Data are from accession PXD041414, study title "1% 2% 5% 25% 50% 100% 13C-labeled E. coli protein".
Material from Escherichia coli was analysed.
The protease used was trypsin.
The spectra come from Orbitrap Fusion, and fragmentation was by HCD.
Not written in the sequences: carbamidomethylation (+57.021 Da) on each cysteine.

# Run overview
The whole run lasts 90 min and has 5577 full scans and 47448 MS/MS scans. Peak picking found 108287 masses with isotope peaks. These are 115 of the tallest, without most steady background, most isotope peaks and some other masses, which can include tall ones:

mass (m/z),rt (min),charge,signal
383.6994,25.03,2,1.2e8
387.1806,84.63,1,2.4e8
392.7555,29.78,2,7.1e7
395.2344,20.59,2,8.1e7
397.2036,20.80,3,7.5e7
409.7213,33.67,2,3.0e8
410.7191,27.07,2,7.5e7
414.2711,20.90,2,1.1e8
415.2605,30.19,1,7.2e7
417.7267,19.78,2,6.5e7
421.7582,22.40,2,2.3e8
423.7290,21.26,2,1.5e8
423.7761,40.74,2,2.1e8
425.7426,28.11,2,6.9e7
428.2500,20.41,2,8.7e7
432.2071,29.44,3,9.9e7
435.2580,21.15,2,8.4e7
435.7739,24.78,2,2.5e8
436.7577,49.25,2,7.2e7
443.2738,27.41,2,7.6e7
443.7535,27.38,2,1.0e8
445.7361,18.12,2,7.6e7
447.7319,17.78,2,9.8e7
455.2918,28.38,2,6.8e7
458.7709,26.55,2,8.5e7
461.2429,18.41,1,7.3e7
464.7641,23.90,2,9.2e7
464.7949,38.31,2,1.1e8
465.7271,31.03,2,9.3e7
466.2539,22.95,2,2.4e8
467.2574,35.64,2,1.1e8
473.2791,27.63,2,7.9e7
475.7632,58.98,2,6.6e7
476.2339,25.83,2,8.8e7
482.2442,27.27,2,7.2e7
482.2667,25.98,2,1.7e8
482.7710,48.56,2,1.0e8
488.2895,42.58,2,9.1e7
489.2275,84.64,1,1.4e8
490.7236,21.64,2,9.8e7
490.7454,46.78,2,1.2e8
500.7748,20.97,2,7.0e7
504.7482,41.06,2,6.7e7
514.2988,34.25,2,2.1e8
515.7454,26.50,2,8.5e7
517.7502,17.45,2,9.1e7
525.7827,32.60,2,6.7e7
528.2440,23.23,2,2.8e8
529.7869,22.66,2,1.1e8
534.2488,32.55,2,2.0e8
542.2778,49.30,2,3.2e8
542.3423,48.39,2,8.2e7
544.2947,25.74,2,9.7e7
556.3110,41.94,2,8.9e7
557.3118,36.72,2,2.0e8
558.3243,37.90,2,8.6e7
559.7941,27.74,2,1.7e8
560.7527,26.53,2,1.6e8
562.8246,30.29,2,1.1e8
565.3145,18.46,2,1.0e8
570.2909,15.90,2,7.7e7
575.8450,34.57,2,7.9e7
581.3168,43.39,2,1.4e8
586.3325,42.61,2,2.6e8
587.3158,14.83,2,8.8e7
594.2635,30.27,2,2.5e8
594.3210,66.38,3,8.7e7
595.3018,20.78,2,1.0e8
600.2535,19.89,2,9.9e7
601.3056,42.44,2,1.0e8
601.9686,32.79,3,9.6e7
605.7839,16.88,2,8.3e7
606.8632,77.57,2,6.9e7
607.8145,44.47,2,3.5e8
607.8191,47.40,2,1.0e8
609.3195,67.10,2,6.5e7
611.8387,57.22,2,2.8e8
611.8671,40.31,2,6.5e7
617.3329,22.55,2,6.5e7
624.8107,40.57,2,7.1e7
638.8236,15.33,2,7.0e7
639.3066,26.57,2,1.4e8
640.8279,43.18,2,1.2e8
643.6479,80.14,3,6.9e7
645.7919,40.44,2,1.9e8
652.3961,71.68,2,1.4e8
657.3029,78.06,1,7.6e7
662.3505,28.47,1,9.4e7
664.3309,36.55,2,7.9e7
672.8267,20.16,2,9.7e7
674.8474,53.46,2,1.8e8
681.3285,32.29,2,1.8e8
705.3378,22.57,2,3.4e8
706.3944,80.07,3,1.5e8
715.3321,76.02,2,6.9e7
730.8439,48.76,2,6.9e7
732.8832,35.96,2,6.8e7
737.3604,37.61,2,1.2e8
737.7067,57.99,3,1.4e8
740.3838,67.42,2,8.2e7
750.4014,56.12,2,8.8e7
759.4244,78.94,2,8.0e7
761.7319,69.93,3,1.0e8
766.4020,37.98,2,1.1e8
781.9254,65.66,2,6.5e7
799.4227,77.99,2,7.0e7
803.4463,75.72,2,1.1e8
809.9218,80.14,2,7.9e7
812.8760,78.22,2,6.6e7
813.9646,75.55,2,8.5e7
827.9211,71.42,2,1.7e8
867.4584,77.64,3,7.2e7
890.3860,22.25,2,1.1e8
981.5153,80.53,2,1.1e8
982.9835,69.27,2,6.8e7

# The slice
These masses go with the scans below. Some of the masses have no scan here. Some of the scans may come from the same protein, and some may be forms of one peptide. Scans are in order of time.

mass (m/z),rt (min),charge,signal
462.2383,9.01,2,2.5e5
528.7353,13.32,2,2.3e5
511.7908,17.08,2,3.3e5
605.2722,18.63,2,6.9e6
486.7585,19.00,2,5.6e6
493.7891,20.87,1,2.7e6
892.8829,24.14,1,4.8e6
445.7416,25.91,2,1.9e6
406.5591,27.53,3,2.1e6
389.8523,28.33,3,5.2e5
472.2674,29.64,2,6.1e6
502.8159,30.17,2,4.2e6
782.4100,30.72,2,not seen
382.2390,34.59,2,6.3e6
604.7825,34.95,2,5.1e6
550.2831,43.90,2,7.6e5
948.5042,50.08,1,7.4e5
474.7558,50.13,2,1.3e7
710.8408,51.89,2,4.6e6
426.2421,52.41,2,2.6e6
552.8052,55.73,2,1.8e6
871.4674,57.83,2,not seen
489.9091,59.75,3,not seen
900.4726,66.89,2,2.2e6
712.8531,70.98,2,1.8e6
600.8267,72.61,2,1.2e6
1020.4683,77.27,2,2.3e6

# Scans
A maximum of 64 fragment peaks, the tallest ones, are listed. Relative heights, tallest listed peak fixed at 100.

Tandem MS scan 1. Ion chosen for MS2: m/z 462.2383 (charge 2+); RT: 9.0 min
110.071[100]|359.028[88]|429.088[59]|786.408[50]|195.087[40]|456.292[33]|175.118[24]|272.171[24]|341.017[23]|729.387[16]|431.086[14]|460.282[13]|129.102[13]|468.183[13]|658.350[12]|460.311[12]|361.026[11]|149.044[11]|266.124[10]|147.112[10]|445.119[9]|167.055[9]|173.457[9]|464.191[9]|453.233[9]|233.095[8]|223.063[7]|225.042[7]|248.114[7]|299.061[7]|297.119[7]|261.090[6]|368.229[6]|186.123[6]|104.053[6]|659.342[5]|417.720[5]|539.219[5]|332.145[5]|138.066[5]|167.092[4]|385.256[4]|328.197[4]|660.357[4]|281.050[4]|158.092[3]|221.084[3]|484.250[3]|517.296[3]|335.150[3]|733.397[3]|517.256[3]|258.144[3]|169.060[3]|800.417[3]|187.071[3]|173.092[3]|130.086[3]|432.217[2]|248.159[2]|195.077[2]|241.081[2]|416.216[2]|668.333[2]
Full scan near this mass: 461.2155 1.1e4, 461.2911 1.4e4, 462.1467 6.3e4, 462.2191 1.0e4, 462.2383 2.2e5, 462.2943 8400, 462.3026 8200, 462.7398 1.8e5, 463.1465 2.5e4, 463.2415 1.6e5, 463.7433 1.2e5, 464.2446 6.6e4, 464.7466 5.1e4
Best candidate: HGASDAPLR
Estimated confidence: near certain, 99%
Could also be: none close
Explained peaks: y1 = 175.118 | y3 = 385.256 | y4 = 456.292 | y6 = 658.350 | y7 = 729.387 | y8 = 786.408 | b2 = 195.087 | b3 = 266.124 | b5 = 468.183 | b6 = 539.219 | y1-NH3 = 158.092 | y3-NH3 = 368.229 | b3-H2O = 248.114 | a2 = 167.092 | prec-H2O(2+) = 453.233 | int DA = 187.071 | H immonium = 110.071

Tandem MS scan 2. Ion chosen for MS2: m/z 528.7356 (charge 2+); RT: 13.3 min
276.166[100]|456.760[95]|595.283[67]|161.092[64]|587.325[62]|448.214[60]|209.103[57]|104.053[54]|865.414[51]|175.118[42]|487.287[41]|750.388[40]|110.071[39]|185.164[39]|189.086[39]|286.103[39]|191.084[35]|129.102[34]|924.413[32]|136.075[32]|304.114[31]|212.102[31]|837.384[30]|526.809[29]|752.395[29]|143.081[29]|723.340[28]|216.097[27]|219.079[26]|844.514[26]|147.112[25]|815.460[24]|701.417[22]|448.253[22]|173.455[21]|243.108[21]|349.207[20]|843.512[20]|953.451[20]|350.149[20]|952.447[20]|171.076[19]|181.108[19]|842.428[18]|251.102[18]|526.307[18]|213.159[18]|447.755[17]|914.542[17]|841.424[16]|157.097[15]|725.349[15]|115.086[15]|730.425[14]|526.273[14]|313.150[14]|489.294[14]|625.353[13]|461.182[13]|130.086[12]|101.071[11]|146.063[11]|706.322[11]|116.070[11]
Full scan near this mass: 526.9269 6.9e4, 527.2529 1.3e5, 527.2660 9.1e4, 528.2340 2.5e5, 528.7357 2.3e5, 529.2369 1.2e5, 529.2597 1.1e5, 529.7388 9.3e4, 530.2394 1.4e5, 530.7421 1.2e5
Best candidate: MSNQFGDTR picked at isotope +1
Estimated confidence: near certain, 99%
Could also be: none close
Explained peaks: y1 = 175.118 | y2 = 276.166 | y4 = 448.214 | y5 = 595.283 | y6 = 723.340 | y7 = 837.384 | y8 = 924.413 | b2 = 219.079 | b4 = 461.182 | y4-NH3(2+) = 216.097 | a2 = 191.084 | Q immonium = 101.071 | M immonium = 104.053

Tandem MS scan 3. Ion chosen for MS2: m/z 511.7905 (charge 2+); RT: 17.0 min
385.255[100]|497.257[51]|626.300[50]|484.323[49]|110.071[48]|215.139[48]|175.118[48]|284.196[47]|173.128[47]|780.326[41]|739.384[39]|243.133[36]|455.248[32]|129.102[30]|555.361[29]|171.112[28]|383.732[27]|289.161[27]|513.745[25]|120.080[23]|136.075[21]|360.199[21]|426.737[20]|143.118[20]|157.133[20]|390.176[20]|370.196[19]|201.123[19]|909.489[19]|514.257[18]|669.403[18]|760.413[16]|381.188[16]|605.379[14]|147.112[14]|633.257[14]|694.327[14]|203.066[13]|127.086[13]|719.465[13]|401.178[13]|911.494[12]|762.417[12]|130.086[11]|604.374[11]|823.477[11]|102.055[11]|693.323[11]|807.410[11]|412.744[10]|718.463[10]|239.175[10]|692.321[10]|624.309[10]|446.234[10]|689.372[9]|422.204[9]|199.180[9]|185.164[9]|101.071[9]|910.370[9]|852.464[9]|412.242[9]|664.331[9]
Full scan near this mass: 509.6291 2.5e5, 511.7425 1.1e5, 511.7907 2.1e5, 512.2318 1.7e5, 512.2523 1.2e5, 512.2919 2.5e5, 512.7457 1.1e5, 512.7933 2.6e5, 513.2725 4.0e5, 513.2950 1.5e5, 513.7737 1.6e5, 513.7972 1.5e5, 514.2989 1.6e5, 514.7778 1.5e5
Best candidate: IGLLEHANR
Estimated confidence: near certain, 99%
Could also be: none close
Explained peaks: y1 = 175.118 | y2 = 289.161 | y3 = 360.199 | y4 = 497.257 | y5 = 626.300 | y6 = 739.384 | y6(2+) = 370.196 | y7 = 852.464 | y7(2+) = 426.737 | y8 = 909.489 | y8(2+) = 455.248 | b2 = 171.112 | b3 = 284.196 | a2 = 143.118 | E immonium = 102.055 | H immonium = 110.071

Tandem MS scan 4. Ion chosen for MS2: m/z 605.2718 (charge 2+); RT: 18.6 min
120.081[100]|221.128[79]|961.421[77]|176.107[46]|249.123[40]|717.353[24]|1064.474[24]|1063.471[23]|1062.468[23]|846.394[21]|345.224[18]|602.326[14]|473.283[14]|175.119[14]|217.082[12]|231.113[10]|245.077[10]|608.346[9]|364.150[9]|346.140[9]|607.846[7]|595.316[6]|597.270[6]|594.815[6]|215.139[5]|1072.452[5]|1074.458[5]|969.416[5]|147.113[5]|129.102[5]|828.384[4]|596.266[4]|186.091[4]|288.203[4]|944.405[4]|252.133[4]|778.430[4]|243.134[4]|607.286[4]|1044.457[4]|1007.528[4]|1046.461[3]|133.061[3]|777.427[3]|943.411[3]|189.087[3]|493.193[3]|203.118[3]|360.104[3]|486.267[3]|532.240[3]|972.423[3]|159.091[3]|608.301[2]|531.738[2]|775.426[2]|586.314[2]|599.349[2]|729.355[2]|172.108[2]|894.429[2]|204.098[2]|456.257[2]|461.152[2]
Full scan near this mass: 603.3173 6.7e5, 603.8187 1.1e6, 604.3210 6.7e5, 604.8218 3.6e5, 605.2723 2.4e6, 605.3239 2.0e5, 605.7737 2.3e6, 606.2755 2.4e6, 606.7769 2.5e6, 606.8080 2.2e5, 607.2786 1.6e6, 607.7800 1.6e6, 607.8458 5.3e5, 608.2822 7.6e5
Best candidate: FTDEDEQGLR
Estimated confidence: near certain, 99%
Could also be: none close
Explained peaks: y1 = 175.119 | y2 = 288.203 | y3 = 345.224 | y4 = 473.283 | y5 = 602.326 | y6 = 717.353 | y7 = 846.394 | y8 = 961.421 | y9 = 1062.468 | y9(2+) = 531.738 | b2 = 249.123 | b3 = 364.150 | b4 = 493.193 | y4-NH3 = 456.257 | y7-H2O = 828.384 | y8-H2O = 943.411 | y9-H2O = 1044.457 | b2-H2O = 231.113 | b3-H2O = 346.140 | a2 = 221.128 | prec-H2O(2+) = 596.266 | int TD-CO = 189.087 | int TD = 217.082 | int DE = 245.077 | int DED = 360.104 | int TDED = 461.152 | F immonium = 120.081 | y9(2+) iso1 = 532.240 | y9 iso1 = 1063.471 | y9 iso2 = 1064.474

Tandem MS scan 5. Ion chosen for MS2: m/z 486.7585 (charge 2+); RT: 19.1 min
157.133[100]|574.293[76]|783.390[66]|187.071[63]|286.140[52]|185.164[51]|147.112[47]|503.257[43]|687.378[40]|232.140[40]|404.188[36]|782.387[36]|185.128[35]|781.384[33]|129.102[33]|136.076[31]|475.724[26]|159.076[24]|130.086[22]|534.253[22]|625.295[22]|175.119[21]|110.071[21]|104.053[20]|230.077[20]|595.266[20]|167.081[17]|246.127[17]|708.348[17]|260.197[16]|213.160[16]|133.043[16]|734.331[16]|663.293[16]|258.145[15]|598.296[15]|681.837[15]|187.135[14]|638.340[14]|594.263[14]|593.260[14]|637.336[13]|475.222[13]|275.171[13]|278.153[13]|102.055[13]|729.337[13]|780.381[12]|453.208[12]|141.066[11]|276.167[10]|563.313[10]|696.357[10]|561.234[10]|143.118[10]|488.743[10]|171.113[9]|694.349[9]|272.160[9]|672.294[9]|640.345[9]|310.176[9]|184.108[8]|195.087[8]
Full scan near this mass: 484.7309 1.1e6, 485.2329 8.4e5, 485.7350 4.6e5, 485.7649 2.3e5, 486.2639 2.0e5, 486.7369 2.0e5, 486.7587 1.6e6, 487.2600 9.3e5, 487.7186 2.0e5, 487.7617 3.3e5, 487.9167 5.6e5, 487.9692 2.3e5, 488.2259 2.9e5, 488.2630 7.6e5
Best candidate: GEVLAVGN(+0.98)GR
Estimated confidence: near certain, 98%
Could also be: none close
Explained peaks: y1 = 175.119 | y2 = 232.140 | y4 = 404.188 | y5 = 503.257 | y6 = 574.293 | y7 = 687.378 | b2 = 187.071 | b3 = 286.140 | b9-H2O = 780.381 | a2 = 159.076 | a3 = 258.145 | int GN(+0.98)G = 230.077 | E immonium = 102.055

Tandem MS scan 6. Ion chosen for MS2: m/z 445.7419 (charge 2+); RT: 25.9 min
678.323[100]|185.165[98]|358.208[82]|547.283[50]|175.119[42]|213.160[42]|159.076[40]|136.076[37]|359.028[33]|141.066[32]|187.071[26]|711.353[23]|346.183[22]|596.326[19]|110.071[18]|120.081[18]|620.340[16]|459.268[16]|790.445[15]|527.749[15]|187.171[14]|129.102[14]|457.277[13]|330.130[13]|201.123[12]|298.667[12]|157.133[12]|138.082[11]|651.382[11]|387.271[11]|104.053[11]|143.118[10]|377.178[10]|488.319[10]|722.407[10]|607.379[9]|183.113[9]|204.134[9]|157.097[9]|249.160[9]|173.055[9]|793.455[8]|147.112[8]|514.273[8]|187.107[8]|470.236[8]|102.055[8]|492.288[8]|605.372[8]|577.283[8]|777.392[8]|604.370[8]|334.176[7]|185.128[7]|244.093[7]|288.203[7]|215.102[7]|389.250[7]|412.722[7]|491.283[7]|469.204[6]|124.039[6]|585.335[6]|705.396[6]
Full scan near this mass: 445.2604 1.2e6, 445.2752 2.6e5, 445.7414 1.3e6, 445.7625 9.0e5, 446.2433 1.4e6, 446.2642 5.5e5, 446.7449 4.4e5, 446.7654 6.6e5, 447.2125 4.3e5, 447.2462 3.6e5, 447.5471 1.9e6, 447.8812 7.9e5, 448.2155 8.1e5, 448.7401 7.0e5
Best candidate: LVMGISDR
Estimated confidence: near certain, 98%
Could also be: none close
Explained peaks: y1 = 175.119 | y3 = 377.178 | y5 = 547.283 | y6 = 678.323 | y7 = 777.392 | b2 = 213.160 | a2 = 185.165 | M immonium = 104.053

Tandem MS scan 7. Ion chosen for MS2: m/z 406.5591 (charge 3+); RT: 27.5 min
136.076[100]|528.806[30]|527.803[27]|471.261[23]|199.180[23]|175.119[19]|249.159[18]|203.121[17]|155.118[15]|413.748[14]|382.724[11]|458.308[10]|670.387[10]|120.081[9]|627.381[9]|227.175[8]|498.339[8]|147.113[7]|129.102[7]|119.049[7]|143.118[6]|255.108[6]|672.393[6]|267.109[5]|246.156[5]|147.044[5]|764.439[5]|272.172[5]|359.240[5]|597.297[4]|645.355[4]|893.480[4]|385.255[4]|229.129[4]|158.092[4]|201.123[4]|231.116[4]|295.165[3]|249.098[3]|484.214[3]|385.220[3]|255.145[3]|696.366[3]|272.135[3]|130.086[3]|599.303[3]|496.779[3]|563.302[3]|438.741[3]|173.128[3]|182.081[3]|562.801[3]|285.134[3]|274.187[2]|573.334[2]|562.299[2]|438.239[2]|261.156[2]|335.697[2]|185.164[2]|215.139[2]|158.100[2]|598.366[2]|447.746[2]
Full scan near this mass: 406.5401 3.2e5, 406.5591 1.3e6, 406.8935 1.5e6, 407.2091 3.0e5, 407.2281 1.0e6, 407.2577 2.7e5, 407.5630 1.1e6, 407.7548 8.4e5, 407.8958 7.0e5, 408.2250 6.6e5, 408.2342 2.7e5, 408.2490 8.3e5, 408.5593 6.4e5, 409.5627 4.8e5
Best candidate: YLDRPDVLAR
Estimated confidence: near certain, 99%
Could also be: none close
Explained peaks: y1 = 175.119 | y2 = 246.156 | y3 = 359.240 | y4 = 458.308 | y5 = 573.334 | y6 = 670.387 | y6(2+) = 335.697 | y7(2+) = 413.748 | y8(2+) = 471.261 | y9(2+) = 527.803 | y1-NH3 = 158.092 | y2-NH3 = 229.129 | a2 = 249.159 | int DR = 272.135 | int LDR = 385.220 | int DRPD = 484.214 | Y immonium = 136.076

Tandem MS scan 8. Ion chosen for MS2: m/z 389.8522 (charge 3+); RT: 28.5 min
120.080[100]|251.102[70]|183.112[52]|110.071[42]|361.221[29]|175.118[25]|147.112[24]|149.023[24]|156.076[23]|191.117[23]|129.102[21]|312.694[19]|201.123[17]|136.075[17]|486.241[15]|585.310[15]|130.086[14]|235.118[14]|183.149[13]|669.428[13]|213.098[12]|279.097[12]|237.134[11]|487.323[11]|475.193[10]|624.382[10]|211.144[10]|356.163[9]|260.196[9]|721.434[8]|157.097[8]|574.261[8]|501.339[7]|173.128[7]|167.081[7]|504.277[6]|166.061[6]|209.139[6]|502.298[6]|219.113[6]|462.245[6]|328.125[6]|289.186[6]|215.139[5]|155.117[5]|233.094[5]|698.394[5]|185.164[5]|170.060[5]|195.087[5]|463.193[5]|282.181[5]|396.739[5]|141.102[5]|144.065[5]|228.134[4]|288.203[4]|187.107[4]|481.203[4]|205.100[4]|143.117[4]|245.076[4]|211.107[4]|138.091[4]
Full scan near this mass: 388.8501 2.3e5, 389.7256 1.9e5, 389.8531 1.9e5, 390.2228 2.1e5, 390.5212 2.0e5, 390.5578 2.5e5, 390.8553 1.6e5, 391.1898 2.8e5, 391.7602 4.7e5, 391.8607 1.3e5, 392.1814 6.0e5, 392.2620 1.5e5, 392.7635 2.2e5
Best candidate: IEDVHVFDGH
Estimated confidence: very likely, 95%
Could also be: none close
Explained peaks: y1 = 156.076 | y2 = 213.098 | y3 = 328.125 | y4 = 475.193 | y5 = 574.261 | y6(2+) = 356.163 | y2-H2O = 195.087 | a2 = 215.139 | int EDVH = 481.203 | H immonium = 110.071 | F immonium = 120.080

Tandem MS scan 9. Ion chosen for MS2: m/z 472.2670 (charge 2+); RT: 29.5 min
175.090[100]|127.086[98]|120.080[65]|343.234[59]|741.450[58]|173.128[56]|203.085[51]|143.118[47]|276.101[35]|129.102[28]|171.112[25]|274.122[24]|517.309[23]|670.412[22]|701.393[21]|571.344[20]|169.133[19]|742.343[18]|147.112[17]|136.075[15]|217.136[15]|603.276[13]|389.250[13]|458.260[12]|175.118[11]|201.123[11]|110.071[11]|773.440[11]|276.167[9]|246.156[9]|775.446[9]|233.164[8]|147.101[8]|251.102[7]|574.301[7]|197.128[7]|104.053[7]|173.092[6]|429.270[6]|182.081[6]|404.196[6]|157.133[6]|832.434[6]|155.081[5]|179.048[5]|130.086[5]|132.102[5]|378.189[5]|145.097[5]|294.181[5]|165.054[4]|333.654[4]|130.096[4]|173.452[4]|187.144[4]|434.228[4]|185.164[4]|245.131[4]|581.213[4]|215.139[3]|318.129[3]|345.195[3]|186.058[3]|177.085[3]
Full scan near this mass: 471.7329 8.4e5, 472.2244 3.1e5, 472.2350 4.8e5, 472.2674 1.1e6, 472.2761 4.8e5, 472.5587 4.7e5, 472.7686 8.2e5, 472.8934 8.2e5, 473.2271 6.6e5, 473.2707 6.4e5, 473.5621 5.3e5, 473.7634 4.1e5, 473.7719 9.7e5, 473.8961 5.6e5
Best candidate: AMAVIDPVK
Estimated confidence: near certain, 99%
Could also be: none close
Explained peaks: y1 = 147.112 | y3 = 343.234 | y4 = 458.260 | y5 = 571.344 | y6 = 670.412 | y7 = 741.450 | b2 = 203.085 | b3 = 274.122 | y1-H2O = 129.102 | y1-NH3 = 130.086 | a2 = 175.090 | M immonium = 104.053

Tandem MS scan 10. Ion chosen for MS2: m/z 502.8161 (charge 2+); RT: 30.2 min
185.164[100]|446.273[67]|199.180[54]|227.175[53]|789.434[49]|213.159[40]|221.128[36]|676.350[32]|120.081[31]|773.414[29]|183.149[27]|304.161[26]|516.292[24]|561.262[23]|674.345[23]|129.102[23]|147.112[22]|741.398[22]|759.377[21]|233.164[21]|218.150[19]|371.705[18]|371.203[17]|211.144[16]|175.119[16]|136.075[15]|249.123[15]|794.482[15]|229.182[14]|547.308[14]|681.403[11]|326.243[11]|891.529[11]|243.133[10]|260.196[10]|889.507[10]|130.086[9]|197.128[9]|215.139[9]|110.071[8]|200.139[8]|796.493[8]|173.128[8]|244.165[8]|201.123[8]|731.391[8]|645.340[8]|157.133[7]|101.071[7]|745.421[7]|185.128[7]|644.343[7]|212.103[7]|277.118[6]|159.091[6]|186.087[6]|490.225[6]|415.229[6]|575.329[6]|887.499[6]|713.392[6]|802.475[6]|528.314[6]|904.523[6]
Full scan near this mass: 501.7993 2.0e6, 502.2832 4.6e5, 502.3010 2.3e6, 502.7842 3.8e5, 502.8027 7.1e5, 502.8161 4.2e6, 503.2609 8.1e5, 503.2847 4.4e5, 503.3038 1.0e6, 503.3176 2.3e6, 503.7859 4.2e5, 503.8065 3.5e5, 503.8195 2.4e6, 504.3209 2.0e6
Best candidate: LPLNHLVAK
Estimated confidence: near certain, 99%
Could also be: none close
Explained peaks: y1 = 147.112 | y2 = 218.150 | y6 = 681.403 | y7 = 794.482 | y8(2+) = 446.273 | b2 = 211.144 | b5 = 575.329 | y1-H2O = 129.102 | y1-NH3 = 130.086 | y2-H2O = 200.139 | y2-NH3 = 201.123 | a2 = 183.149 | H immonium = 110.071

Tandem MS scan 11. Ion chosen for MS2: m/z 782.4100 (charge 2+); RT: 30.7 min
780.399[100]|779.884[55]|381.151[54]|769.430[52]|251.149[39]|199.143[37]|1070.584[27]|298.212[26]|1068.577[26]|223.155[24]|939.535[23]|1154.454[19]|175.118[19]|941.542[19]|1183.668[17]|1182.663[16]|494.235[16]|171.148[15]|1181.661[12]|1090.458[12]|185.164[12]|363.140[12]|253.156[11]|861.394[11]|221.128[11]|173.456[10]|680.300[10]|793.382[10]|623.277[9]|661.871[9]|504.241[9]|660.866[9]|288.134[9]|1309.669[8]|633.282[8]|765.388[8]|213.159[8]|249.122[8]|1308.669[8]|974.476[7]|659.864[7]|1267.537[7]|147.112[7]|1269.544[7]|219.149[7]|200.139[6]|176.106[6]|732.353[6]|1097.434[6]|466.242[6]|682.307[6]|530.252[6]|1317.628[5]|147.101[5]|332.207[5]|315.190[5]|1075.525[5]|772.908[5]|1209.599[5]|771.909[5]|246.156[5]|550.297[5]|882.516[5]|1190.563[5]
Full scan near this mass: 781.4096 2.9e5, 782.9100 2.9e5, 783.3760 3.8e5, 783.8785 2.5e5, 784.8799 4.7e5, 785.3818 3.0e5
Best candidate: DQHLEGLPGQQIAR picked at isotope +2
Estimated confidence: near certain, 99%
Could also be: none close
Explained peaks: y1 = 175.118 | y2 = 246.156 | y7 = 769.430 | y8 = 882.516 | y9 = 939.535 | y10 = 1068.577 | y11 = 1181.661 | y12(2+) = 659.864 | b3 = 381.151 | b4 = 494.235 | b5 = 623.277 | b6 = 680.300 | b7 = 793.382 | b3-H2O = 363.140 | a4 = 466.242 | a7 = 765.388 | y11 iso1 = 1182.663 | y11 iso2 = 1183.668

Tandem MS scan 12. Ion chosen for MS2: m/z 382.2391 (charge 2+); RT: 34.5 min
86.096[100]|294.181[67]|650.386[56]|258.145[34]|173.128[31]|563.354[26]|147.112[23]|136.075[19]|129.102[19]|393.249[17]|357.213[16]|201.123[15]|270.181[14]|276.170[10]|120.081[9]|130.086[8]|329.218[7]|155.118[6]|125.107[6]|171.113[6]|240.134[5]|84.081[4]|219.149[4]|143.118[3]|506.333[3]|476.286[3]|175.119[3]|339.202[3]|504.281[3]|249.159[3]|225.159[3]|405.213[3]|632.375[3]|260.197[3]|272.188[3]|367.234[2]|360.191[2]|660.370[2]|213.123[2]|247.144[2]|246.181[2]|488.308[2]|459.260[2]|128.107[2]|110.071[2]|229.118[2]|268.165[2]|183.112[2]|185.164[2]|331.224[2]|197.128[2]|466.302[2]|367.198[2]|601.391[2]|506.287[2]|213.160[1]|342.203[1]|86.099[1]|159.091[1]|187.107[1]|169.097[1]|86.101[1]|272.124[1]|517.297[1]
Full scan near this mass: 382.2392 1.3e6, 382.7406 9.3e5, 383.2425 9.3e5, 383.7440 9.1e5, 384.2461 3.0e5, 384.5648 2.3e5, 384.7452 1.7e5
Best candidate: IGFSVLK
Estimated confidence: toss-up, 60%
Could also be: none close
Explained peaks: y1 = 147.112 | y2 = 260.197 | y6 = 650.386 | b2 = 171.113 | b4 = 405.213 | b5 = 504.281 | y1-H2O = 129.102 | y1-NH3 = 130.086 | y6-H2O = 632.375 | a2 = 143.118 | a5 = 476.286 | K-NH3 immonium = 84.081 | L/I immonium = 86.096 | F immonium = 120.081

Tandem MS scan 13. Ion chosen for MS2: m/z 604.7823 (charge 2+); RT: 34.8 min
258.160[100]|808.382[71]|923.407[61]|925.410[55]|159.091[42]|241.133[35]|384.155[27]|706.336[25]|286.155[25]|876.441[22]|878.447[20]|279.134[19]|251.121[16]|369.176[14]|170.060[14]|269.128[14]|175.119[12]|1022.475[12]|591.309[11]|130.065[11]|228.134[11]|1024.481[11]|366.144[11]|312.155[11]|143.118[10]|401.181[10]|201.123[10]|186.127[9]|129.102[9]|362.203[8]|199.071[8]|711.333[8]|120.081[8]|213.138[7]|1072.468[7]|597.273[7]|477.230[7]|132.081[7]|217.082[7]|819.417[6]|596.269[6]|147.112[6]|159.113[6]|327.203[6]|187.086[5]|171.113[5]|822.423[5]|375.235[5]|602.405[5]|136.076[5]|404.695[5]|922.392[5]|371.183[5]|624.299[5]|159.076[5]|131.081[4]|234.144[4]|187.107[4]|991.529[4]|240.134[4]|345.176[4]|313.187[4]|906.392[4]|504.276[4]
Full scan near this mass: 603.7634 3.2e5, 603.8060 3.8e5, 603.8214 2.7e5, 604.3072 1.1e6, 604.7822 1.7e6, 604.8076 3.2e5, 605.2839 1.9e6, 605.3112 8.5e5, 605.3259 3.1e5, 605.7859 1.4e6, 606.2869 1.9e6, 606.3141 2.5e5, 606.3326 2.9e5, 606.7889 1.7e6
Best candidate: WVDPSFDQSK
Estimated confidence: near certain, 99%
Could also be: none close
Explained peaks: y1 = 147.112 | y2 = 234.144 | y3 = 362.203 | y4 = 477.230 | y5 = 624.299 | y6 = 711.333 | y7 = 808.382 | y7(2+) = 404.695 | y8 = 923.407 | y9 = 1022.475 | b2 = 286.155 | b3 = 401.181 | y1-H2O = 129.102 | y3-NH3 = 345.176 | a2 = 258.160 | prec-NH3(2+) = 596.269 | int VDP = 312.155 | F immonium = 120.081 | W immonium = 159.091

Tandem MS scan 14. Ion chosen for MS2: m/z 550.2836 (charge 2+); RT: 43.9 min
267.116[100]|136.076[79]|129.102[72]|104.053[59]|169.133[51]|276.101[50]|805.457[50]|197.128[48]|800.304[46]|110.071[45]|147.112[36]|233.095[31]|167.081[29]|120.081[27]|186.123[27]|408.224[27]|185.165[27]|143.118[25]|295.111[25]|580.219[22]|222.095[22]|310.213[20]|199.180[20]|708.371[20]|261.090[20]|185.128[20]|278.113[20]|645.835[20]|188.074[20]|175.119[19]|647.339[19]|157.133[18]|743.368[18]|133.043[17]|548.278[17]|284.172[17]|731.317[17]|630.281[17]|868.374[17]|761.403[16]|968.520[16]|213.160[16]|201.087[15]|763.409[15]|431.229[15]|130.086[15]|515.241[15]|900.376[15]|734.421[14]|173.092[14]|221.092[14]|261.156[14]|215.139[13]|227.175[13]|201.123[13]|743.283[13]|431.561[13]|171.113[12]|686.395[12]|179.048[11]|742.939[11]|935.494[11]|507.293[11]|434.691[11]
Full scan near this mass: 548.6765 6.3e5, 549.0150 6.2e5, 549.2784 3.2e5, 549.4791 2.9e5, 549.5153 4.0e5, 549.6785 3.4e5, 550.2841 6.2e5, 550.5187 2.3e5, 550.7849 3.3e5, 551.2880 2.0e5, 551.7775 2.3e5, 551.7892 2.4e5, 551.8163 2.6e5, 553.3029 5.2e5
Best candidate: MYANLVFNK
Estimated confidence: near certain, 99%
Could also be: none close
Explained peaks: y1 = 147.112 | y2 = 261.156 | y3 = 408.224 | y4 = 507.293 | y6 = 734.421 | y7 = 805.457 | y8 = 968.520 | b2 = 295.111 | y1-H2O = 129.102 | y1-NH3 = 130.086 | a2 = 267.116 | M immonium = 104.053 | F immonium = 120.081 | Y immonium = 136.076

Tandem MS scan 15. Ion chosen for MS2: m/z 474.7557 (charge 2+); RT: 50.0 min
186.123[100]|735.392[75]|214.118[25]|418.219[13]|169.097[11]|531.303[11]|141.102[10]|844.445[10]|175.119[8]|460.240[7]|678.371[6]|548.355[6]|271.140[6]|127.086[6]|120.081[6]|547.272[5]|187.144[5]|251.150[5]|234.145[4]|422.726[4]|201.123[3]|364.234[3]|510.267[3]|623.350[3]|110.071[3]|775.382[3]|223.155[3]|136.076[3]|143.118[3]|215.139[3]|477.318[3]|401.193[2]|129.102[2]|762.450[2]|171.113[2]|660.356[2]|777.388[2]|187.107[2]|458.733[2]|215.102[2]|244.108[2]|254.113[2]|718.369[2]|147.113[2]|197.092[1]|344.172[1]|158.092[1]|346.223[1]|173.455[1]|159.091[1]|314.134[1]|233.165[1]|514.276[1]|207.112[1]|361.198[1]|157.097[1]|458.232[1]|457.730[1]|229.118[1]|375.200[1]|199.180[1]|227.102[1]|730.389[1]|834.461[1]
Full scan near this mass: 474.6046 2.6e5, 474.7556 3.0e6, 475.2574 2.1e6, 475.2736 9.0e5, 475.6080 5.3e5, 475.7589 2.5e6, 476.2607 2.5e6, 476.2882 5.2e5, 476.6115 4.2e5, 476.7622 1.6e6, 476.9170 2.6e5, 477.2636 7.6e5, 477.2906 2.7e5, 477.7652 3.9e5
Best candidate: NVGFIGWR
Estimated confidence: near certain, 99%
Could also be: none close
Explained peaks: y1 = 175.119 | y2 = 361.198 | y3 = 418.219 | y5 = 678.371 | y6 = 735.392 | y7 = 834.461 | b2 = 214.118 | b3 = 271.140 | y1-NH3 = 158.092 | y2-NH3 = 344.172 | y3-NH3 = 401.193 | y4-NH3 = 514.276 | y6-NH3 = 718.369 | b2-NH3 = 197.092 | b3-NH3 = 254.113 | a2 = 186.123 | int VG-CO = 129.102 | int IG-CO = 143.118 | int VG = 157.097 | int IG = 171.113 | int GW = 244.108 | int GFIG = 375.200 | F immonium = 120.081 | W immonium = 159.091

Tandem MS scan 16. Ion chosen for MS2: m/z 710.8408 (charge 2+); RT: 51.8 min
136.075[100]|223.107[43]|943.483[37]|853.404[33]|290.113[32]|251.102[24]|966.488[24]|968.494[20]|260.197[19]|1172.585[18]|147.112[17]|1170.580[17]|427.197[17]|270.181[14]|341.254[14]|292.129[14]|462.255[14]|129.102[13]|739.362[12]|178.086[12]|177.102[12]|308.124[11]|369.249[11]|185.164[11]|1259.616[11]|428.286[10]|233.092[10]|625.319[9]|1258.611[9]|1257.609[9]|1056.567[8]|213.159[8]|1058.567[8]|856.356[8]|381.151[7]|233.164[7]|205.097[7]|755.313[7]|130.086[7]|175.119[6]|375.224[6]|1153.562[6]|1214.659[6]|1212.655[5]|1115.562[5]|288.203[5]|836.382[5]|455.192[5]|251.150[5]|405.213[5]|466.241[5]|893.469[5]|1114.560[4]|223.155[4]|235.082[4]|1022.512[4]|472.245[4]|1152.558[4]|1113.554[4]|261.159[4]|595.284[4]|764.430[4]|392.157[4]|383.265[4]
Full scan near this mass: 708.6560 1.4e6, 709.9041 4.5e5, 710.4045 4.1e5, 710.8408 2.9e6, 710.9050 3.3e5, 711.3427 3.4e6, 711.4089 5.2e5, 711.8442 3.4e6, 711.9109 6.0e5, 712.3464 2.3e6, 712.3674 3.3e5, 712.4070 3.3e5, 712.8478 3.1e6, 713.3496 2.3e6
Best candidate: YSGFLNNYSDLK
Estimated confidence: near certain, 99%
Could also be: none close
Explained peaks: y1 = 147.112 | y2 = 260.197 | y3 = 375.224 | y4 = 462.255 | y5 = 625.319 | y6 = 739.362 | y7 = 853.404 | y8 = 966.488 | y9 = 1113.554 | y10 = 1170.580 | y11 = 1257.609 | b2 = 251.102 | b3 = 308.124 | b4 = 455.192 | y1-H2O = 129.102 | y1-NH3 = 130.086 | y7-NH3 = 836.382 | y10-H2O = 1152.558 | b2-H2O = 233.092 | b3-H2O = 290.113 | a2 = 223.107 | a4 = 427.197 | int GF-CO = 177.102 | int GF = 205.097 | int FL-CO = 233.164 | int FL = 261.159 | int SGF = 292.129 | int NNY = 392.157 | int SGFL = 405.213 | Y immonium = 136.075 | y9 iso1 = 1114.560 | y9 iso2 = 1115.562 | y10-H2O iso1 = 1153.562 | y11 iso1 = 1258.611 | y11 iso2 = 1259.616

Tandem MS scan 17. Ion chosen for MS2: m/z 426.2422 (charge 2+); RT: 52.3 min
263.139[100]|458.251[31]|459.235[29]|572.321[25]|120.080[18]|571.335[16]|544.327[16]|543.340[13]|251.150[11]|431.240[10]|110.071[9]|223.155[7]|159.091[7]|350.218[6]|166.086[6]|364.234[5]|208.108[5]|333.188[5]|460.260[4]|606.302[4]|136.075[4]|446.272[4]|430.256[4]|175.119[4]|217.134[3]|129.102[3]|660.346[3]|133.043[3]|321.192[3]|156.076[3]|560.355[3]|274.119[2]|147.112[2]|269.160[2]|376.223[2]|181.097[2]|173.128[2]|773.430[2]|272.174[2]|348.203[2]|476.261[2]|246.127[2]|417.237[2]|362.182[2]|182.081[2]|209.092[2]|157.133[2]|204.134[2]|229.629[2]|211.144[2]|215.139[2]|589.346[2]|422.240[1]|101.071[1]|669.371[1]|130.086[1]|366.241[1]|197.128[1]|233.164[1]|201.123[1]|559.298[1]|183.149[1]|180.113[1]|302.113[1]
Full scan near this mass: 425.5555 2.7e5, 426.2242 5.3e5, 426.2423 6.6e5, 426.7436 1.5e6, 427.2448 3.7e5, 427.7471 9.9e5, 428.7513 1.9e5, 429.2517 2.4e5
Best candidate: QPLHIPF
Estimated confidence: likely, 80%
Could also be: none close
Explained peaks: y1 = 166.086 | y2 = 263.139 | y3 = 376.223 | b4 = 476.261 | b5 = 589.346 | b2-H2O = 208.108 | b2-NH3 = 209.092 | b3-H2O = 321.192 | b4-H2O = 458.251 | b4-NH3 = 459.235 | b4-H2O(2+) = 229.629 | b5-H2O = 571.335 | b5-NH3 = 572.321 | b6-NH3 = 669.371 | a1 = 101.071 | prec-H2O(2+) = 417.237 | int PL-CO = 183.149 | int PL = 211.144 | int LH-CO = 223.155 | int LH = 251.150 | int PLH = 348.203 | int LHI = 364.234 | H immonium = 110.071 | F immonium = 120.080

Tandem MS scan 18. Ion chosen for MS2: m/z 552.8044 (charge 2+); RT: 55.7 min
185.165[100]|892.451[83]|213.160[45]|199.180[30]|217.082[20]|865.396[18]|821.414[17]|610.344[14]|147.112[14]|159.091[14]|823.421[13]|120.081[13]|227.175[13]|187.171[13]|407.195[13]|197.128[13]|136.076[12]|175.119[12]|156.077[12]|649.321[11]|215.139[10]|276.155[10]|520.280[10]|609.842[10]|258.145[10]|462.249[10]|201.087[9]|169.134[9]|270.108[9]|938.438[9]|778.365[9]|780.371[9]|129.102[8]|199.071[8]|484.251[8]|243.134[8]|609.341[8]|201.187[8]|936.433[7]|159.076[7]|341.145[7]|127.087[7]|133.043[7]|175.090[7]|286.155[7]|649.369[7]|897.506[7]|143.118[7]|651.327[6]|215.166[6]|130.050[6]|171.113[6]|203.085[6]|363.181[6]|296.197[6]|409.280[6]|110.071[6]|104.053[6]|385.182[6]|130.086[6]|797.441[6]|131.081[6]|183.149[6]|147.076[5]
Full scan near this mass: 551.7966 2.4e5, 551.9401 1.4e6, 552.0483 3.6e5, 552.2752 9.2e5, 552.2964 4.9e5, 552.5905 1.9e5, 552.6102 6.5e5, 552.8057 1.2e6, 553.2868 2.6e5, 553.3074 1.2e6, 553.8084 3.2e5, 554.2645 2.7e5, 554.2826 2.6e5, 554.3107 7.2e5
Best candidate: LVAGDFDVLR
Estimated confidence: toss-up, 60%
Could also be: none close
Explained peaks: y1 = 175.119 | y5 = 649.369 | y7 = 821.414 | y8 = 892.451 | b2 = 213.160 | a2 = 185.165 | F immonium = 120.081

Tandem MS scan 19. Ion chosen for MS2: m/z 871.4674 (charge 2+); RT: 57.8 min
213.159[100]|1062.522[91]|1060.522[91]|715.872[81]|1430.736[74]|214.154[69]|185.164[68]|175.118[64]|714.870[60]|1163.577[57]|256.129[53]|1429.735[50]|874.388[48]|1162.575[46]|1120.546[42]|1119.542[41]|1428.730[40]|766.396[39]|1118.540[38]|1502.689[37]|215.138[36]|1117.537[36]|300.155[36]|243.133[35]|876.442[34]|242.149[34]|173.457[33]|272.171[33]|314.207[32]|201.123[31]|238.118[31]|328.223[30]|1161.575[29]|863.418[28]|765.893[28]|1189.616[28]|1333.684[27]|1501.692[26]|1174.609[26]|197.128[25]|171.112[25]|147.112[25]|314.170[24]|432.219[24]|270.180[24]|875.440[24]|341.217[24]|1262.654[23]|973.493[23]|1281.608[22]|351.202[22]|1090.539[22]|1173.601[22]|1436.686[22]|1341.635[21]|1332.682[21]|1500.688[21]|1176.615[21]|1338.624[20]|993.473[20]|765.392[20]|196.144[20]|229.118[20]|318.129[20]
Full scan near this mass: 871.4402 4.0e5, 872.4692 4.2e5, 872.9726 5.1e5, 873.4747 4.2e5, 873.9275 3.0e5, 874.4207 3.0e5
Best candidate: IVTPGTISDEALLQER
Estimated confidence: very likely, 90%
Could also be: none close
Explained peaks: y1 = 175.118 | y3 = 432.219 | y8 = 973.493 | y9 = 1060.522 | y10 = 1173.601 | y13 = 1428.730 | y13(2+) = 714.870 | y14(2+) = 765.392 | b2 = 213.159 | b3 = 314.207 | a2 = 185.164 | int TPG-H2O = 238.118 | int TPG = 256.129 | int EAL = 314.170 | y14(2+) iso1 = 765.893 | y14(2+) iso2 = 766.396 | y10 iso1 = 1174.609 | y13 iso1 = 1429.735 | y13 iso2 = 1430.736

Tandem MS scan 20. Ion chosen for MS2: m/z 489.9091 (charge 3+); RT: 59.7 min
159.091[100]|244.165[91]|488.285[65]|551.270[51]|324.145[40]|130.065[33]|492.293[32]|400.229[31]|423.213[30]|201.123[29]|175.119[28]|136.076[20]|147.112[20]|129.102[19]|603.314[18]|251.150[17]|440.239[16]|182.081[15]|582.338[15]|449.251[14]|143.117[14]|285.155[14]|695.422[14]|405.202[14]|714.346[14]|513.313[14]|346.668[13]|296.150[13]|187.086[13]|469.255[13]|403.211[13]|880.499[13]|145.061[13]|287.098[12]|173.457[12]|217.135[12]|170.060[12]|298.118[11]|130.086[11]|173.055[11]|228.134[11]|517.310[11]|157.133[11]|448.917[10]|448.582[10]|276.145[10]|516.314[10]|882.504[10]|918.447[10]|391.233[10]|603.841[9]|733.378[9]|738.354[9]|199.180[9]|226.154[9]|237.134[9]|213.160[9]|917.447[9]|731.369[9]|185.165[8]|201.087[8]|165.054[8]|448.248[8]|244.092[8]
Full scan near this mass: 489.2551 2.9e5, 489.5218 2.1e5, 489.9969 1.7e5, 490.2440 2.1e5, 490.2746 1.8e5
Best candidate: HWVQWQDPFPK
Estimated confidence: near certain, 99%
Could also be: none close
Explained peaks: y1 = 147.112 | y2 = 244.165 | y3 = 391.233 | y4 = 488.285 | y5 = 603.314 | y6 = 731.369 | y7 = 917.447 | b2 = 324.145 | b3 = 423.213 | b4 = 551.270 | y1-H2O = 129.102 | y1-NH3 = 130.086 | y2-H2O = 226.154 | y6-NH3 = 714.346 | b3-H2O = 405.202 | a2 = 296.150 | int VQ = 228.134 | int QD = 244.092 | W immonium = 159.091 | y7 iso1 = 918.447

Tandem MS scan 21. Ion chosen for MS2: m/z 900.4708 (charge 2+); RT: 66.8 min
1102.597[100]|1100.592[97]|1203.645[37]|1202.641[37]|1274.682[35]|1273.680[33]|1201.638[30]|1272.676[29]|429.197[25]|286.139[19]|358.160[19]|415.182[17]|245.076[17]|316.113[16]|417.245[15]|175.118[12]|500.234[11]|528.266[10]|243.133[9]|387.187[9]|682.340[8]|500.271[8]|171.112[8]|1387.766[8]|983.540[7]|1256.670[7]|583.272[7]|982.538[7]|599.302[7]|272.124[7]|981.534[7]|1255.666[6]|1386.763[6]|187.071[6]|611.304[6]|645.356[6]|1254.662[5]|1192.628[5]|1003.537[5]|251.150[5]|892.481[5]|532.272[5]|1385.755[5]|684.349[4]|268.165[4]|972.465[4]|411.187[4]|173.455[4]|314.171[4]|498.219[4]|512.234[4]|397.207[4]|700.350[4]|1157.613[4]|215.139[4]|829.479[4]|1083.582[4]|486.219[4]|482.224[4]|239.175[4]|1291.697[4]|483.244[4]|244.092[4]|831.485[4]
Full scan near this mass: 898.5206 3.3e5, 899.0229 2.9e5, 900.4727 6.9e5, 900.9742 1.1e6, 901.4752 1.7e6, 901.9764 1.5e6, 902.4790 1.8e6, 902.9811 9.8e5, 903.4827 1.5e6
Best candidate: VADELATPSSAILDIER
Estimated confidence: near certain, 99%
Could also be: none close
Explained peaks: y1 = 175.118 | y3 = 417.245 | y4 = 532.272 | y5 = 645.356 | y7 = 829.479 | y9 = 1003.537 | y10 = 1100.592 | y11 = 1201.638 | y12 = 1272.676 | y13 = 1385.755 | b2 = 171.112 | b3 = 286.139 | b4 = 415.182 | b5 = 528.266 | b6 = 599.302 | b7 = 700.350 | y12-H2O = 1254.662 | b7-H2O = 682.340 | a4 = 387.187 | a5 = 500.271 | int PSS = 272.124 | int ELA = 314.171 | int ADE = 316.113 | int DEL = 358.160 | int ADEL = 429.197 | y11 iso1 = 1202.641 | y11 iso2 = 1203.645 | y12-H2O iso1 = 1255.666 | y12-H2O iso2 = 1256.670 | y12 iso1 = 1273.680 | y12 iso2 = 1274.682 | y13 iso1 = 1386.763 | y13 iso2 = 1387.766

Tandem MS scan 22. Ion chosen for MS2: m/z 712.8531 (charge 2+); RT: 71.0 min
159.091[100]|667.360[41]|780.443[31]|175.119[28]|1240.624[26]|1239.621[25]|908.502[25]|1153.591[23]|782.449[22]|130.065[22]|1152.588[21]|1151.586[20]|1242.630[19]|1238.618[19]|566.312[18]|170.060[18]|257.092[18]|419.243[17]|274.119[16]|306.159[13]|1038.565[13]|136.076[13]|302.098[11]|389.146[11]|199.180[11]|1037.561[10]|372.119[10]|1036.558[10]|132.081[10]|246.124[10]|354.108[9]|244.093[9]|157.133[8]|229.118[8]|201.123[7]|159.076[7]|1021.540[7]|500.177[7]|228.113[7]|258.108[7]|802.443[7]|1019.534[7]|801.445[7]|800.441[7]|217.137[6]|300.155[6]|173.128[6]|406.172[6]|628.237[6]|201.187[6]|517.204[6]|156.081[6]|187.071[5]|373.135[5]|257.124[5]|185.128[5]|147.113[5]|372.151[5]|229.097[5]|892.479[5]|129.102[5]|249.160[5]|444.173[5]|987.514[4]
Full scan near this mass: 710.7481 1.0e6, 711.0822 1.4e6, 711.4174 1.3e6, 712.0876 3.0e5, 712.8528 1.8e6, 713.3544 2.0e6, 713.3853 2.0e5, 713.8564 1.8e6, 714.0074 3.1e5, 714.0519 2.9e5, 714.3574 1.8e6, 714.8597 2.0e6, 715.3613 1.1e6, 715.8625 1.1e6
Best candidate: WSDQQLTFLMR
Estimated confidence: near certain, 99%
Could also be: none close
Explained peaks: y1 = 175.119 | y2 = 306.159 | y3 = 419.243 | y4 = 566.312 | y5 = 667.360 | y6 = 780.443 | y7 = 908.502 | y8 = 1036.558 | y9 = 1151.586 | y10 = 1238.618 | b2 = 274.119 | b3 = 389.146 | b4 = 517.204 | y8-NH3 = 1019.534 | b4-NH3 = 500.177 | b5-NH3 = 628.237 | a2 = 246.124 | int DQ = 244.093 | int QQ = 257.124 | int DQQ = 372.151 | W immonium = 159.091 | y8 iso1 = 1037.561 | y8 iso2 = 1038.565 | y9 iso1 = 1152.588 | y9 iso2 = 1153.591 | y10 iso1 = 1239.621 | y10 iso2 = 1240.624

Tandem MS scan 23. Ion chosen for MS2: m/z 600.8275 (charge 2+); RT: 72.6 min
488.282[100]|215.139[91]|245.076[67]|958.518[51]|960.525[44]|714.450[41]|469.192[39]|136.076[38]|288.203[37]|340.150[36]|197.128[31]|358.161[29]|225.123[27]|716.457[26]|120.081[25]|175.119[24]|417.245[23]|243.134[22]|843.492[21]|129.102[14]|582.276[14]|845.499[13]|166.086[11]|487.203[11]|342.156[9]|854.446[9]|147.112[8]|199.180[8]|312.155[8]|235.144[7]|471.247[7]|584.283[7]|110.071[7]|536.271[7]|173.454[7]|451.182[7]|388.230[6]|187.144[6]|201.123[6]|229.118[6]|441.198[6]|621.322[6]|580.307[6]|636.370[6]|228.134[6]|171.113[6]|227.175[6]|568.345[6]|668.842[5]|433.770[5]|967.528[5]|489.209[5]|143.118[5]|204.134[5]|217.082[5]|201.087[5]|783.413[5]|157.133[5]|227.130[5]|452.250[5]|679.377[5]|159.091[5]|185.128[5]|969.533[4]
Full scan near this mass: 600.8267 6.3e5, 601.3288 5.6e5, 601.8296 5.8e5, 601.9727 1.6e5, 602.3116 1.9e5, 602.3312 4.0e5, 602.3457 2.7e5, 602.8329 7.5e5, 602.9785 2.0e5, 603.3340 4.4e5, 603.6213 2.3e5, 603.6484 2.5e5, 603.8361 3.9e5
Best candidate: ELDELIAELR
Estimated confidence: near certain, 99%
Could also be: none close
Explained peaks: y1 = 175.119 | y2 = 288.203 | y3 = 417.245 | y4 = 488.282 | y6 = 714.450 | y7 = 843.492 | y8 = 958.518 | b2 = 243.134 | b3 = 358.161 | b4 = 487.203 | y8-NH3(2+) = 471.247 | b2-H2O = 225.123 | b3-H2O = 340.150 | b4-H2O = 469.192 | b5-H2O = 582.276 | a2 = 215.139 | int IA-CO = 157.133 | int IA = 185.128 | int LI-CO = 199.180 | int AE = 201.087 | int LD-CO = 201.123 | int DE-CO = 217.082 | int LI = 227.175 | int LD = 229.118 | int DE = 245.076

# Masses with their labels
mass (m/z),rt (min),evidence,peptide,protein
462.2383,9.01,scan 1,HGASDAPLR,pepN
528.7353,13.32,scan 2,MSNQFGDTR picked at isotope +1,elaB
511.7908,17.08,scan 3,IGLLEHANR,livG
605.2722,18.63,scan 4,FTDEDEQGLR,msrC
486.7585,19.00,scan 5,GEVLAVGN(+0.98)GR,groES
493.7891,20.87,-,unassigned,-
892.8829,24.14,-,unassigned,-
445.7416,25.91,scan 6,LVMGISDR,livG
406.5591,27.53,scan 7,YLDRPDVLAR,pepN
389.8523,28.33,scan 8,IEDVHVFDGH,msrC
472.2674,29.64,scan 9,AMAVIDPVK,glnS
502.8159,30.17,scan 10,LPLNHLVAK,trpA
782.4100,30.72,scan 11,DQHLEGLPGQQIAR picked at isotope +2,livG
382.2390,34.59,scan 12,IGFSVLK (uncertain),-
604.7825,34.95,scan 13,WVDPSFDQSK,ydcL
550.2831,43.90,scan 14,MYANLVFNK,trpA
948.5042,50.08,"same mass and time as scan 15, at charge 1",NVGFIGWR,asd
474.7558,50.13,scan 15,NVGFIGWR,asd
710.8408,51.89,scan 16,YSGFLNNYSDLK,ydcL
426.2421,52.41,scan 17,QPLHIPF (uncertain),"pepN, if the peptide is right"
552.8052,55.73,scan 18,LVAGDFDVLR (uncertain),"pepN, if the peptide is right"
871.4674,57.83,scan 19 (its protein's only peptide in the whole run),IVTPGTISDEALLQER,mutS (rests on one peptide)
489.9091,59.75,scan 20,HWVQWQDPFPK,pepN
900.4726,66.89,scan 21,VADELATPSSAILDIER,asd
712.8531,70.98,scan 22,WSDQQLTFLMR,pepN
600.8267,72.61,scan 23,ELDELIAELR,livG
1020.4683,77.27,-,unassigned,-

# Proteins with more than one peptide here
- Scans 1, 7, 20 and 22: 4 peptides of Aminopeptidase N (pepN, P04825). These scans cover residues 45-53, 131-140, 172-182 and 546-556 of its 870 residues. Scans 17 and 18 may belong here too.
- Scans 3, 6, 11 and 23: 4 peptides of High-affinity branched-chain amino acid transport ATP-binding protein LivG (livG, P0A9S8). These scans cover residues 66-79, 141-149, 191-200 and 216-223 of its 255 residues.
- Scans 4 and 8: 2 peptides of Free methionine-R-sulfoxide reductase (msrC, P76270). These scans cover residues 88-97 and 132-141 of its 165 residues.
- Scans 10 and 14: 2 peptides of Tryptophan synthase alpha chain (trpA, P0A877). These scans cover residues 101-109 and 191-199 of its 268 residues.
- Scans 13 and 16: 2 peptides of Uncharacterized lipoprotein YdcL (ydcL, P64452). These scans cover residues 31-42 and 55-64 of its 222 residues.
- Scans 15 and 21: 2 peptides of Aspartate-semialdehyde dehydrogenase (asd, P0A9R0). These scans cover residues 3-10 and 186-202 of its 367 residues.